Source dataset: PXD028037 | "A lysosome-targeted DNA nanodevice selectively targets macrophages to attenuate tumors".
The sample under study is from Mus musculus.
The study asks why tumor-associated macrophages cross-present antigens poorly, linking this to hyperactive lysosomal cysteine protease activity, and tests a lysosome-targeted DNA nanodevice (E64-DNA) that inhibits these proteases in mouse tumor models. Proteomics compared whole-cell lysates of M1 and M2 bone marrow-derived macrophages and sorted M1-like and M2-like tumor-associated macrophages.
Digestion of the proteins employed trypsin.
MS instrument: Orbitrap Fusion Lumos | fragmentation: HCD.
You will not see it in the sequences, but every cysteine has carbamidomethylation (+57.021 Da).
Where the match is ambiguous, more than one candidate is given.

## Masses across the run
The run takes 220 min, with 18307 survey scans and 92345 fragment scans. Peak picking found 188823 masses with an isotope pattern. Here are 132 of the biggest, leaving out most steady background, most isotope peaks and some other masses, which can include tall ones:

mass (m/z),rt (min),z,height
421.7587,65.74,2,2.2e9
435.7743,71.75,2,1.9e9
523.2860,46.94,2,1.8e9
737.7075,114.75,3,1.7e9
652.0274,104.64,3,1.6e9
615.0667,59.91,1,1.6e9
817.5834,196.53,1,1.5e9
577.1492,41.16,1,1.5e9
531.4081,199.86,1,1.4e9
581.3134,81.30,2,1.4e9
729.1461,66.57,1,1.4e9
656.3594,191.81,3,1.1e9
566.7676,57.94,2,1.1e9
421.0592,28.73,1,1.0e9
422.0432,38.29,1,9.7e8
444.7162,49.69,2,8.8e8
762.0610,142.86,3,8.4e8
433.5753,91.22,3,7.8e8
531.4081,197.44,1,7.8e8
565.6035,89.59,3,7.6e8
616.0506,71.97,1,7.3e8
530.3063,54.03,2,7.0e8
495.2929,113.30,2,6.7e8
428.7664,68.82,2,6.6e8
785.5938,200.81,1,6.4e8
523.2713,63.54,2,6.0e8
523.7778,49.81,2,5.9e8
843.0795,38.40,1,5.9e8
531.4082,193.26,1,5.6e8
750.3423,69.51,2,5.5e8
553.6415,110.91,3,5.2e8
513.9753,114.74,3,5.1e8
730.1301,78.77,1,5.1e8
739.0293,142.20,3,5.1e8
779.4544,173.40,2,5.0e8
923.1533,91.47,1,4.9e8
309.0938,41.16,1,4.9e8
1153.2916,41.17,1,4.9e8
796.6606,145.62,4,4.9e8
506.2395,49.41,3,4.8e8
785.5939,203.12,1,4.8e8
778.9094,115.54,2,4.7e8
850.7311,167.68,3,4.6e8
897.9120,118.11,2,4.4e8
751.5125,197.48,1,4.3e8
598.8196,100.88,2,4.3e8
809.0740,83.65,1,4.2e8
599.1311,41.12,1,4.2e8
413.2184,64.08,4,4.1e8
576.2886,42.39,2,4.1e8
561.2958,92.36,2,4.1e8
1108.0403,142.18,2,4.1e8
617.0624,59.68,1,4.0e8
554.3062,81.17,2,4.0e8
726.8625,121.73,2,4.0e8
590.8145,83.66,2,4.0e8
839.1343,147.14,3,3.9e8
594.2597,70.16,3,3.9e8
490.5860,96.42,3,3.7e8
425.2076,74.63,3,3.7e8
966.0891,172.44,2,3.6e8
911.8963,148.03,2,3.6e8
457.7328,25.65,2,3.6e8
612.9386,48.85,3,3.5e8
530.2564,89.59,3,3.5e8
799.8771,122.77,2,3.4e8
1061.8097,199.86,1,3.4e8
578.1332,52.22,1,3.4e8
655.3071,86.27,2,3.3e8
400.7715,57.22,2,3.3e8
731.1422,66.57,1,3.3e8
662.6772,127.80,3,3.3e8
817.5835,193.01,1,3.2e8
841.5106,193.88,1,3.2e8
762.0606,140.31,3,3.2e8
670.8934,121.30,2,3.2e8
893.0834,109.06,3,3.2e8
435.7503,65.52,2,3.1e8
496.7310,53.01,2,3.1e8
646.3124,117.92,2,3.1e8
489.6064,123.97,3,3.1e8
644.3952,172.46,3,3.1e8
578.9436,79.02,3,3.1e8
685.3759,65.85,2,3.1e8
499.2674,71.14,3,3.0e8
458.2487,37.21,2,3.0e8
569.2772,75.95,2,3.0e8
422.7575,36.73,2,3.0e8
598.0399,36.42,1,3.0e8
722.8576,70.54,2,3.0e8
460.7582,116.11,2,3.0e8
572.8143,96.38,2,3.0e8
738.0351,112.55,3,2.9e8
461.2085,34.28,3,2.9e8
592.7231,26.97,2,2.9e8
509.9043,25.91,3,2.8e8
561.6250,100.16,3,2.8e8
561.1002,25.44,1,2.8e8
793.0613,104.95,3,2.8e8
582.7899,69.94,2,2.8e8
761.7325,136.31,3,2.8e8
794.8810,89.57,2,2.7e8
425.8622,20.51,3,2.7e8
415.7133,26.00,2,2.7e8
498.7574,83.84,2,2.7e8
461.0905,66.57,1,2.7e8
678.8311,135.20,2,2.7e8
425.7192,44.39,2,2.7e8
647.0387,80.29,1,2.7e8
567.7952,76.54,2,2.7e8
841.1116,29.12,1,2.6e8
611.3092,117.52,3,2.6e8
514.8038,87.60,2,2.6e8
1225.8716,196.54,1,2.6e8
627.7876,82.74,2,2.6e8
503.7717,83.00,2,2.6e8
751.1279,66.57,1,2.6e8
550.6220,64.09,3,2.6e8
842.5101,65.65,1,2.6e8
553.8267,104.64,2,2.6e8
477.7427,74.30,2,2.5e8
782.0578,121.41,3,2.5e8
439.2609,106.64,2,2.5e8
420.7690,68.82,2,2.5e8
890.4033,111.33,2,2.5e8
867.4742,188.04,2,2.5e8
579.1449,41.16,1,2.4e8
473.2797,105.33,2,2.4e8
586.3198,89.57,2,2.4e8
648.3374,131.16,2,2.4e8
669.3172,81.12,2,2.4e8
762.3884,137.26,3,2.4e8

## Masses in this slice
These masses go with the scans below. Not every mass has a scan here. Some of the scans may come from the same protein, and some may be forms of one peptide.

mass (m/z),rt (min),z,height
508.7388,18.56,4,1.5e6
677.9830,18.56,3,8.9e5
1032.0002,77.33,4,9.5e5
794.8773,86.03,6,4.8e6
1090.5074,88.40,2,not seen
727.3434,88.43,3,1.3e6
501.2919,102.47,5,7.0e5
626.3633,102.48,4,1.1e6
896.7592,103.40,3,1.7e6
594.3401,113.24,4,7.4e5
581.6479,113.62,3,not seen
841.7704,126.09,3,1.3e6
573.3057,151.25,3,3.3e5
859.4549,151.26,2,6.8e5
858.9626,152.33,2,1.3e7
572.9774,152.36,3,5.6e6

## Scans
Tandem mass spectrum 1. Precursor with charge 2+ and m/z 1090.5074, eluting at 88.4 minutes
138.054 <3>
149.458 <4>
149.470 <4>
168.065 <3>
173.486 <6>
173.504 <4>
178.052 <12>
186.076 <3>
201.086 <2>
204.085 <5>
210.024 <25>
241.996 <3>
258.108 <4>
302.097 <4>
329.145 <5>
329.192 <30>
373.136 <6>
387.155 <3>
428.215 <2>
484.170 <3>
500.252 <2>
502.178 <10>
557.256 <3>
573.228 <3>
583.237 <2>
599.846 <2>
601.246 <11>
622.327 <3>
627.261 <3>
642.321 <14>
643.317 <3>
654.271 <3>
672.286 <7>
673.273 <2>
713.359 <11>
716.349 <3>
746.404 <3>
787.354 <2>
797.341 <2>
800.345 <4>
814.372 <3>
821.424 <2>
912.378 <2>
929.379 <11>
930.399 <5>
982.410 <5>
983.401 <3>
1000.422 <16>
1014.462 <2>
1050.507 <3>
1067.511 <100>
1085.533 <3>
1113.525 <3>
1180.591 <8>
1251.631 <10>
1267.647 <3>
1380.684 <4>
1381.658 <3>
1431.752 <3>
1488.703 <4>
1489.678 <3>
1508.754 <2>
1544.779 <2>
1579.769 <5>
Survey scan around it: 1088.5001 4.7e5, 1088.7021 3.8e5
Ions assigned:
y3 +GPR 329.19
y6 +PTD 642.32
y7 +A 713.36
y10 +PQE 1067.51
y11 +I 1180.59
y12 +A 1251.63
y13 +E 1380.68
y14 +Q 1508.75
y15 +A 1579.77
b3 +DGE 302.10
b4 +A 373.14
b5 +E 502.18
b6 +V 601.25
b7 +A 672.29
b8 +Q 800.35
b9 +E 929.38
b10 +A 1000.42
b11 +I 1113.53
b5-H2O 484.17
b6-H2O 583.24
b7-H2O 654.27
b10-H2O 982.41
b10-NH3 983.40
int(EA) 201.09
int(QE) 258.11
int(AQE) 329.15
int(EVAQ) 428.22
Top candidate: DGEAEVAQEAIPQEAPTDGPR
How sure: confident
Competing matches: nothing close

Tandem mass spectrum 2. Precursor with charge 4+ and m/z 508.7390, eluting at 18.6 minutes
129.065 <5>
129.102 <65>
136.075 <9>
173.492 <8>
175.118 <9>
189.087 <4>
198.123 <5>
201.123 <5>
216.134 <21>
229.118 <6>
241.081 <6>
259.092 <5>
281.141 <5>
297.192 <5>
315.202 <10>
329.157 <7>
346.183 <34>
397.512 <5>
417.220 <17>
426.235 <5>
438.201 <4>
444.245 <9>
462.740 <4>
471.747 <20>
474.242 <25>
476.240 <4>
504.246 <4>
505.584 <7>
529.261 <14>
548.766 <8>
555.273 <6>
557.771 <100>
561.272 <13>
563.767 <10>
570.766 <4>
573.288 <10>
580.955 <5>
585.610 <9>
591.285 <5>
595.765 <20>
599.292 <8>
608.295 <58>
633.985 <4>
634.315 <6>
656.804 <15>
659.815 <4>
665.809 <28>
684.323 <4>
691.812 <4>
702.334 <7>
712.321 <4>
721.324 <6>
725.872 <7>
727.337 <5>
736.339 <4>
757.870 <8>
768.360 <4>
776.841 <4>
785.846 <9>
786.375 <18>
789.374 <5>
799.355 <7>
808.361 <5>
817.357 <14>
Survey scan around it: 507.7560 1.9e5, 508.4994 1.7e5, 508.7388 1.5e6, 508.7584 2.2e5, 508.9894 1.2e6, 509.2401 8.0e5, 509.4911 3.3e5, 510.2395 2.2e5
Ions assigned:
y1 +R 175.12
y3 +GN 346.18
y4 +A 417.22
y5 +G 474.24
y6 +S 561.27
y6(2+) 281.14
y10(2+) 471.75
y11(2+) +D 529.26
y12(2+) +G 557.77
y13(2+) +T 608.30
y14(2+) +D 665.81
b2 +SK 216.13
b3 +V 315.20
b4 +E 444.25
b5 +E 573.29
b6 +E 702.33
b7 +D 817.36
b14(2+) 736.34
b16(2+) +SG 808.36
y3-NH3 329.16
y10-H2O(2+) 462.74
y12-H2O(2+) 548.77
y13-H2O(2+) 599.29
y14-H2O(2+) 656.80
y15-H2O(2+) 721.32
y16-H2O(2+) 785.85
b2-H2O 198.12
b3-H2O 297.19
b4-H2O 426.24
b5-H2O 555.27
b6-H2O 684.32
b13-H2O(2+) 691.81
b14-H2O(2+) 727.34
int(GA) 129.07
int(VE-CO) 201.12
int(VE) 229.12
int(EE-H2O) 241.08
int(EE) 259.09
Top candidate: SKVEEEDTGDRPGASGAGNR
How sure: confident
Competing matches: nothing close

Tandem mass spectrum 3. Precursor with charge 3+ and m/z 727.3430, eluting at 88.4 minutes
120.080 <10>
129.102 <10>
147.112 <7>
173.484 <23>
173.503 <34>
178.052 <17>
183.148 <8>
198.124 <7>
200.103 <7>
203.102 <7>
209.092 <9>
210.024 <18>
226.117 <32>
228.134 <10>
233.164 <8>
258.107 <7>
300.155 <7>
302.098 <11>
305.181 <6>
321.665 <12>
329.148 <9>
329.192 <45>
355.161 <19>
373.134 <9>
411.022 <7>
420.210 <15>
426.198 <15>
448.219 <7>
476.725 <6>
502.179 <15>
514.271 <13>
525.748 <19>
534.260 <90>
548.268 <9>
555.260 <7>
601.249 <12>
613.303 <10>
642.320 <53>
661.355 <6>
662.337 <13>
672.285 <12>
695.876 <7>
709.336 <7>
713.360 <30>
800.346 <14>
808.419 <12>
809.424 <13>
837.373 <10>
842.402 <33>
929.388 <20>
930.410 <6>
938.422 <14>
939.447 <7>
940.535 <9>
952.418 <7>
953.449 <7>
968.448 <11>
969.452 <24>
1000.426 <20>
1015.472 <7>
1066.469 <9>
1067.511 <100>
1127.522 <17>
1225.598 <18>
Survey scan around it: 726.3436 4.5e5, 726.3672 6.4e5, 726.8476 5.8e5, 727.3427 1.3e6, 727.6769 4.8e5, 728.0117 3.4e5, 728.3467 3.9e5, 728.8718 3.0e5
The same neutral mass as scan 1, in a different charge state and at about the same time. Recurring here: scan 1's b7, b8, b9, b10, y3, y6, y7 and y10.
Ions assigned:
y3 +GPR 329.19
y6 +PTD 642.32
y6(2+) 321.67
y7 +A 713.36
y8 +E 842.40
y10 +PQ 1067.51
y10(2+) 534.26
b3 +DGE 302.10
b4 +A 373.13
b5 +E 502.18
b6 +V 601.25
b7 +A 672.29
b8 +Q 800.35
b9 +E 929.39
b10 +A 1000.43
y9-H2O(2+) 476.73
y10-NH3(2+) 525.75
int(PQ-CO) 198.12
int(AQ) 200.10
int(PQ) 226.12
int(QE) 258.11
int(AEV) 300.16
int(AQE) 329.15
int(PQE) 355.16
int(PQEA) 426.20
Top candidate: DGEAEVAQEAIPQEAPTDGPR
How sure: confident
Competing matches: nothing close
Probable co-eluting peptide: EPVGTCFLQDGTK, charge 2, m/z 726.35; its peaks: y1 147.11, y3 305.18, y4 420.21, y5 548.27, y6 661.36, y7 808.42, y8 968.45, y11 1225.60

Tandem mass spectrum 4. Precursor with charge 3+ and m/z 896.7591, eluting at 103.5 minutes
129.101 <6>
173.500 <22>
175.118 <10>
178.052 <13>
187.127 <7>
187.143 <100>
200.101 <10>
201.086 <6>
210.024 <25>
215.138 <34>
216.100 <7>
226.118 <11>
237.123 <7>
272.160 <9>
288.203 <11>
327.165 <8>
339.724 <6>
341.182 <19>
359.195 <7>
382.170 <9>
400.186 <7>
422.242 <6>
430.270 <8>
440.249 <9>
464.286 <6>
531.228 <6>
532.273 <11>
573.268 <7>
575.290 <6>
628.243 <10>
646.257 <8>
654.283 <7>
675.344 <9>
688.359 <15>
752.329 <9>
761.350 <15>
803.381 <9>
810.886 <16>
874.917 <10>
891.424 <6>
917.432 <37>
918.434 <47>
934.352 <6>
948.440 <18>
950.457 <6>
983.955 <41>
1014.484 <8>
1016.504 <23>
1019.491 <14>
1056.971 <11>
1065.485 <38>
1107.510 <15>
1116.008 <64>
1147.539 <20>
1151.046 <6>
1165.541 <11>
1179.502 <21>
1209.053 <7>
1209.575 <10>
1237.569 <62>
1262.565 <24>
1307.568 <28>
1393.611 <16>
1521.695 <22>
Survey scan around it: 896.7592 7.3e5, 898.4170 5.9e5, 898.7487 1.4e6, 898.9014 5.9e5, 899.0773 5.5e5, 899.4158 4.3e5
Ions assigned:
y1 +R 175.12
y5 675.34
y7 +SE 891.42
y8 +G 948.44
y10 +CA 1179.50
y11 +Q 1307.57
y11(2+) 654.28
y13 +TI 1521.70
y13(2+) 761.35
y14(2+) +V 810.89
y15(2+) +Q 874.92
y16(2+) +S 918.43
y17(2+) +M 983.96
y18(2+) +Y 1065.49
y19(2+) +T 1116.01
y20(2+) +V 1165.54
y21(2+) +S 1209.05
y22(2+) +G 1237.57
b2 +TL 215.14
b3 +G 272.16
b4 +S 359.20
y18-NH3(2+) 1056.97
b4-H2O 341.18
b5-H2O 440.25
a2 187.14
int(SQ) 216.10
Top candidate: TLGSVTYMSQVTIQCAGSEEKNER
How sure: confident
Competing matches: nothing close

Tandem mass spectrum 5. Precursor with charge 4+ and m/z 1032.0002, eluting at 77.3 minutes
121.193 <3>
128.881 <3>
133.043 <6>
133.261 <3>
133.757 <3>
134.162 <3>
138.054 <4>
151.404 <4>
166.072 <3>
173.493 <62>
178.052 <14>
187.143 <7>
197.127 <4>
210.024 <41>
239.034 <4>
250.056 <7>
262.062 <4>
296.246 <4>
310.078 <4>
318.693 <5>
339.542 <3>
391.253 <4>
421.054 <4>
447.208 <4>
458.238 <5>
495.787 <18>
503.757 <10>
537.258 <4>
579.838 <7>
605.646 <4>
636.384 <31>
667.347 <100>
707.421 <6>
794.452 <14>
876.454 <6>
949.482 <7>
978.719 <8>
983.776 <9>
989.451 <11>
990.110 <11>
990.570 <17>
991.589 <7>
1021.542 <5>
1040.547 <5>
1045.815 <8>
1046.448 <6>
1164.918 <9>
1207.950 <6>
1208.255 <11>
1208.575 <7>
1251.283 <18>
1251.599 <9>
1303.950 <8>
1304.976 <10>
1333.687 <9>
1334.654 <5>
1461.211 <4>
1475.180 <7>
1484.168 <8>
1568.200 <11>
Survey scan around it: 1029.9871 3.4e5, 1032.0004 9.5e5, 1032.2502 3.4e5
Ions assigned:
y6 636.38
y6(2+) 318.69
y7 +A 707.42
y8 +S 794.45
y10 +PV 990.57
y10(2+) 495.79
y12(2+) +PA 579.84
y37(3+) 1303.95
b27(3+) 989.45
b2-H2O 197.13
a2 187.14
immonium C(cam) 133.04
Top candidate: TLCEEEDEGHIRPQQAAARPSSAEDTSPAPVSAPAPPVR as its M+1 isotope
How sure: tentative
Competing matches: nothing close

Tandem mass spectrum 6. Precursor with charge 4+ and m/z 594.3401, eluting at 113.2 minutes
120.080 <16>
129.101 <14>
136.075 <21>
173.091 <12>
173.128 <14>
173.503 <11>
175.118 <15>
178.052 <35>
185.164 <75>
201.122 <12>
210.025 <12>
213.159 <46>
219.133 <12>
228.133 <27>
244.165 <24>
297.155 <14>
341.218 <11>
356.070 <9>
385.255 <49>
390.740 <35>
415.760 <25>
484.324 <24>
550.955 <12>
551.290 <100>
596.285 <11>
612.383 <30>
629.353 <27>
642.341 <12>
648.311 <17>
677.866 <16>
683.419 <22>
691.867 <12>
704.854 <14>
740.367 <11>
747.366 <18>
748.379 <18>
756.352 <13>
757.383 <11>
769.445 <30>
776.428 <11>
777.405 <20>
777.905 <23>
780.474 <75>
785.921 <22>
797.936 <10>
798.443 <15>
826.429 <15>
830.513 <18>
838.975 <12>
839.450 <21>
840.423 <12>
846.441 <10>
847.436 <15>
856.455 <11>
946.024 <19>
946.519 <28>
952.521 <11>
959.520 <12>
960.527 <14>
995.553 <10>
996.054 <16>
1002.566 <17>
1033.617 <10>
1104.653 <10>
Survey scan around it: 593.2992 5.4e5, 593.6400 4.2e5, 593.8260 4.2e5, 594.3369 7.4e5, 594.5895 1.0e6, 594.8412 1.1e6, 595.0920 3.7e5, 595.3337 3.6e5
Ions assigned:
y1 +R 175.12
y3 +PL 385.26
y4 +V 484.32
y5 +Q 612.38
y6 +A 683.42
y7 +P 780.47
y7(2+) 390.74
y10 +GPV 1033.62
y11 +A 1104.65
y16(2+) 838.98
b2 +VL 213.16
b16(2+) 797.94
b19(2+) +PAQ 946.02
b20(2+) +V 995.55
a2 185.16
int(PAQ) 297.16
b16(2+)+i 798.44
b19(2+)+i 946.52
b20(2+)+i 996.05
Top candidate: VLATVDVNLAHHAGPVPAQVPLR
How sure: fairly confident
Competing matches: nothing close

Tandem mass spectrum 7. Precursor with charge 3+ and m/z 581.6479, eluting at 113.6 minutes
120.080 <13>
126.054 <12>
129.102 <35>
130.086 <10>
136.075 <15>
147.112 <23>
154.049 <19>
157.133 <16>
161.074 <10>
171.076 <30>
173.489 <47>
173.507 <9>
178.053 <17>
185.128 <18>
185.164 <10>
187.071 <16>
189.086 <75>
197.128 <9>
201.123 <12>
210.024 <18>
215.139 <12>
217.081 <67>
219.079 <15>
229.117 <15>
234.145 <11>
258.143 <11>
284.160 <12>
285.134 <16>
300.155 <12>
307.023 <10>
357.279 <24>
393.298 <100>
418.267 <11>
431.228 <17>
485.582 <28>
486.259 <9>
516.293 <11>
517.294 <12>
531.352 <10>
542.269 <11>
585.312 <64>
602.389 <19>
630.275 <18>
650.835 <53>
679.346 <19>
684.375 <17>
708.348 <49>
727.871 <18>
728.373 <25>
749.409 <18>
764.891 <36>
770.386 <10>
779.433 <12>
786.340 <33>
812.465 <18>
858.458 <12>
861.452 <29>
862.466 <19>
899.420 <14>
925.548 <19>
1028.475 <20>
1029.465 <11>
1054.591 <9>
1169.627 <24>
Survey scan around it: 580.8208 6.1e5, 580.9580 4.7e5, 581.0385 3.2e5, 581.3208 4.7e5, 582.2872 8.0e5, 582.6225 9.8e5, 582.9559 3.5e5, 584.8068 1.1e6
Ions assigned:
y1 +K 147.11
y2 +S 234.15
y4 +AL 418.27
y5 +I 531.35
y6 +A 602.39
b4 542.27
b6 +ED 786.34
b7 +L 899.42
b8 +E 1028.48
y1-H2O 129.10
y1-NH3 130.09
y4-NH3(2+) 201.12
Top candidate: RQEQEDLELAIALSK
How sure: fairly confident
Competing matches: nothing close

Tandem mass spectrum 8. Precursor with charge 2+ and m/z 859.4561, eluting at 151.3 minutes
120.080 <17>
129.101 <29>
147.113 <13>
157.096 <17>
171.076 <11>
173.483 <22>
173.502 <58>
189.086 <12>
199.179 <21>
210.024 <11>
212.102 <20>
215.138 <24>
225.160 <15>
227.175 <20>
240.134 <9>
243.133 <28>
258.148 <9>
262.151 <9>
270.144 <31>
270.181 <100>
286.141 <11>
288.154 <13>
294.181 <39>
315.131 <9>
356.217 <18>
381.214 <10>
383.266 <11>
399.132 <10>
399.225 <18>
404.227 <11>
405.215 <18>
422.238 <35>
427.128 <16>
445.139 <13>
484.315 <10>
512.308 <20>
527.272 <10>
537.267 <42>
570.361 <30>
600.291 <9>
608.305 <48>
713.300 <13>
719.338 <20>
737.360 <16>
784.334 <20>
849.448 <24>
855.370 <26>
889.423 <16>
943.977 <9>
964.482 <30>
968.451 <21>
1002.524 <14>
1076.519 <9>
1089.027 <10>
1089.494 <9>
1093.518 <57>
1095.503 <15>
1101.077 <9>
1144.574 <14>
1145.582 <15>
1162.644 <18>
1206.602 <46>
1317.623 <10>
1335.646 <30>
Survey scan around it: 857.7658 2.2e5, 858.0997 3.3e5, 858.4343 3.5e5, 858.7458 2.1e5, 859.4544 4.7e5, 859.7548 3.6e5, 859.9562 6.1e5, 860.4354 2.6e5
Ions assigned:
y1 +K 147.11
y2 +F 294.18
y3 +Q 422.24
y4 +N[Deamidated] 537.27
y5 +A 608.31
y7 +LQ 849.45
y8 +D 964.48
y9 +E 1093.52
y10 +I 1206.60
y11 +E 1335.65
b2 +GV 157.10
b3 +L 270.18
b4 +L 383.27
b5 +E 512.31
y3-H2O 404.23
y3-NH3 405.22
y6-NH3 719.34
y11-H2O 1317.62
a2 129.10
a5 484.32
int(LL-CO) 199.18
int(LE-CO) 215.14
int(LL) 227.18
int(LE) 243.13
int(QAN[Deamidated]) 315.13
int(LLE) 356.22
immonium F 120.08
Top candidate: GVLLEIEDLQAN[Deamidated]QFK
How sure: confident
Competing matches: nothing close

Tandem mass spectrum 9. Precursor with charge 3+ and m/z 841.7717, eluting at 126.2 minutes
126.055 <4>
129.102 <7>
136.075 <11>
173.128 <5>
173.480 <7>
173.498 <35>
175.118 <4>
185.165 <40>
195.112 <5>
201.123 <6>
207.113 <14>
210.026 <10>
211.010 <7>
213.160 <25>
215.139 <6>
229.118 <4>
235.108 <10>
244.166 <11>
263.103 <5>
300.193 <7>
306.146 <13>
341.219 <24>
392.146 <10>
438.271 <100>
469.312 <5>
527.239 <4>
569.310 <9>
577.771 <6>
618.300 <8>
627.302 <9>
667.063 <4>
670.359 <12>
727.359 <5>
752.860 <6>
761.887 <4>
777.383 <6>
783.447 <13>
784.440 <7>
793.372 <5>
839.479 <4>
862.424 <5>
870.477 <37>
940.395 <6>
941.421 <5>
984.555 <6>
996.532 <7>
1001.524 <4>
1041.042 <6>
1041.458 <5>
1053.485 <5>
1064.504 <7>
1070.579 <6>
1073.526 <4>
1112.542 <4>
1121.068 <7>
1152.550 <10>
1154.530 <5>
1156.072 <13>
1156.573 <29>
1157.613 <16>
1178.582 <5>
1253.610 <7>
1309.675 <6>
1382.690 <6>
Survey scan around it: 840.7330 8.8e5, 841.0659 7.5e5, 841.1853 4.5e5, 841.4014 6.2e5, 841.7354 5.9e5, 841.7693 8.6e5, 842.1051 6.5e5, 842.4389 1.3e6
Ions assigned:
y2 +PK 244.17
y3 +P 341.22
y4 +P 438.27
y5 +M 569.31
y6 +T 670.36
y7 +L 783.45
y8 +S 870.48
y10 +SL 1070.58
y11 +S 1157.61
y22(2+) 1156.07
b2 +LV 213.16
b10 1053.49
b10(2+) 527.24
b11 +V 1152.55
b12 +T 1253.61
b12(2+) 627.30
b14(2+) +LS 727.36
y1-H2O 129.10
b12-H2O(2+) 618.30
b17-NH3(2+) 862.42
a2 185.17
int(VT-CO) 173.13
int(PP) 195.11
int(VT) 201.12
int(TL) 215.14
int(EV) 229.12
y22(2+)+i 1156.57
Top candidate: LVACAQSGHEVTLSSLSLTMPPPK
How sure: confident
Competing matches: nothing close

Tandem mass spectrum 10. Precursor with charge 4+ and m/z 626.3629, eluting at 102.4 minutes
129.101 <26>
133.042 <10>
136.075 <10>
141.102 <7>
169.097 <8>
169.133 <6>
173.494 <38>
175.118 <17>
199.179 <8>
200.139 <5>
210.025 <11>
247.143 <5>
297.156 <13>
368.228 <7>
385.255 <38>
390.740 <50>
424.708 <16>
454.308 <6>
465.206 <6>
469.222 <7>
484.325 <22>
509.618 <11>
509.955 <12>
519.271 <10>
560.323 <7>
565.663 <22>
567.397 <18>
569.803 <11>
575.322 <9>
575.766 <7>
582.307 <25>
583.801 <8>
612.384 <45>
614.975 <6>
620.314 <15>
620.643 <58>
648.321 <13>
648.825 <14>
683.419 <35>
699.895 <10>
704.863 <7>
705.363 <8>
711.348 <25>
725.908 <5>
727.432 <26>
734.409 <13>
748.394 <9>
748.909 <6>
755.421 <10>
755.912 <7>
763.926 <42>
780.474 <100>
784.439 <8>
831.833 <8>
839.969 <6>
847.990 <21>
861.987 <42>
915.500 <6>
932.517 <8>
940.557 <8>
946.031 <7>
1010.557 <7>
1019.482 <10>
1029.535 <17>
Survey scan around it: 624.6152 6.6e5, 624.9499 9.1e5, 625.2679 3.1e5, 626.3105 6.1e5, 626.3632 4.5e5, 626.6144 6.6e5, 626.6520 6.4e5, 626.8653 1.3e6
Compared with scan 6, the neutral mass is about 128.09 Da heavier. Shared peaks include scan 6's y1, y3, y4, y5, y6, y7 and y7(2+). Moved by the same mass, divided by the ion's charge: that scan's b16(2+) to 861.99 (b17(2+) here).
Ions assigned:
y1 +R 175.12
y3 +PL 385.26
y4 +V 484.33
y5 +Q 612.38
y6 +A 683.42
y7 +P 780.47
y7(2+) 390.74
b7 727.43
b13(2+) 699.90
b15(2+) +AG 763.93
b15(3+) 509.62
b17(2+) +PV 861.99
b19(2+) +PA 946.03
y3-NH3 368.23
b15-NH3(2+) 755.42
int(PA-CO) 141.10
int(PA) 169.10
int(PAQ) 297.16
b15(3+)+i 509.96
Top candidate: KVLATVDVNLAHHAGPVPAQVPLR
How sure: fairly confident
Competing matches: nothing close

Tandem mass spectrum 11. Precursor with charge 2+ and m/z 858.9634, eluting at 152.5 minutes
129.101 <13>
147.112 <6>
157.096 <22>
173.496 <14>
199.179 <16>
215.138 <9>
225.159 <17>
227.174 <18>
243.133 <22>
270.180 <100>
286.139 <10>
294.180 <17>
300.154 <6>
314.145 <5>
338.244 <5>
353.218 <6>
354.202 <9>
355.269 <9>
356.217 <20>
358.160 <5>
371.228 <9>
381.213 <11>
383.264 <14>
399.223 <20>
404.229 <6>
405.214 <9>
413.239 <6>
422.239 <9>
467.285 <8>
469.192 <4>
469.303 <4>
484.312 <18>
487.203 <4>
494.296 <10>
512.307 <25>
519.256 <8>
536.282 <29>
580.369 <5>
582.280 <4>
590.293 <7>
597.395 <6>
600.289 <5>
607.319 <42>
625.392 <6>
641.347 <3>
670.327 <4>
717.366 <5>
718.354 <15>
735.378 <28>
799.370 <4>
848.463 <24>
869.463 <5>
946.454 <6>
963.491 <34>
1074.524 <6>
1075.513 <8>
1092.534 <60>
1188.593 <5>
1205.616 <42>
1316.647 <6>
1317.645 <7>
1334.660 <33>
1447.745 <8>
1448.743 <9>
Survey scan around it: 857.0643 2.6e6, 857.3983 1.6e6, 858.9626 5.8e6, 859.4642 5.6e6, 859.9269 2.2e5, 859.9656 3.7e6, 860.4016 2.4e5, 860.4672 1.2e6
Relative to scan 8, this peptide measures about 0.99 Da lighter. Shared peaks include that scan's b2, b3, b4, b5, y1, y2 and y3. Shifted by that mass: that scan's y4 to 536.28, y5 to 607.32, y7 to 848.46, y8 to 963.49, y9 to 1092.53.
Ions assigned:
y1 +K 147.11
y2 +F 294.18
y3 +Q 422.24
y4 +N 536.28
y5 +A 607.32
y6 +Q 735.38
y7 +L 848.46
y8 +D 963.49
y9 +E 1092.53
y10 +I 1205.62
y11 +E 1334.66
y12 +L 1447.75
b2 +GV 157.10
b3 +L 270.18
b4 +L 383.26
b5 +E 512.31
b6 +I 625.39
b8 +ED 869.46
y3-H2O 404.23
y3-NH3 405.21
y4-NH3 519.26
y5-NH3 590.29
y6-NH3 718.35
y8-NH3 946.45
y9-H2O 1074.52
y9-NH3 1075.51
y10-NH3 1188.59
y11-H2O 1316.65
y11-NH3 1317.65
b5-H2O 494.30
a2 129.10
a4 355.27
a5 484.31
a6 597.40
int(LL-CO) 199.18
int(LE-CO) 215.14
int(LL) 227.17
int(LE) 243.13
int(QAN) 314.15
int(LLE) 356.22
int(IED) 358.16
int(LLEI) 469.30
int(EIED) 487.20
y12+i 1448.74
Top candidate: GVLLEIEDLQANQFK
How sure: confident
Competing matches: nothing close

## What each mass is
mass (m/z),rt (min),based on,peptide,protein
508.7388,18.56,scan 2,SKVEEEDTGDRPGASGAGNR,a variant or close relative of Ehbp1l1
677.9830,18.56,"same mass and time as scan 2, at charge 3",SKVEEEDTGDRPGASGAGNR,a variant or close relative of Ehbp1l1
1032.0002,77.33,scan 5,TLCEEEDEGHIRPQQAAARPSSAEDTSPAPVSAPAPPVR as its M+1 isotope (uncertain),"Ehbp1l1, if the peptide is right"
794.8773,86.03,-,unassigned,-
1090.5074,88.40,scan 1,DGEAEVAQEAIPQEAPTDGPR,Ehbp1l1
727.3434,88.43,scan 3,DGEAEVAQEAIPQEAPTDGPR,Ehbp1l1
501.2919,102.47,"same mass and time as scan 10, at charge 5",KVLATVDVNLAHHAGPVPAQVPLR,Ehbp1l1
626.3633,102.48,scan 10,KVLATVDVNLAHHAGPVPAQVPLR,Ehbp1l1
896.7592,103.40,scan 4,TLGSVTYMSQVTIQCAGSEEKNER,Arhgef7
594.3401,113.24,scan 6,VLATVDVNLAHHAGPVPAQVPLR,Ehbp1l1
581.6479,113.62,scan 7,RQEQEDLELAIALSK,Eps15l1
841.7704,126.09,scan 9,LVACAQSGHEVTLSSLSLTMPPPK,Eps15l1
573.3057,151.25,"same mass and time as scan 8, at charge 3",GVLLEIEDLQAN[Deamidated]QFK,Iqgap1
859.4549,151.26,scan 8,GVLLEIEDLQAN[Deamidated]QFK,Iqgap1
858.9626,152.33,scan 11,GVLLEIEDLQANQFK,Iqgap1
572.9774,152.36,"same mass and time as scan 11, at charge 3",GVLLEIEDLQANQFK,Iqgap1

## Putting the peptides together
- Scans 1, 2, 3, 6 and 10: 4 peptides of EH domain-binding protein 1-like protein 1 (Ehbp1l1, Q99MS7) or of its close relatives. Scan 5 may belong here too.
- Scans 7 and 9: 2 peptides of Epidermal growth factor receptor substrate 15-like 1 (Eps15l1, Q60902). These scans cover residues 79-102 and 888-902 of its 907 residues.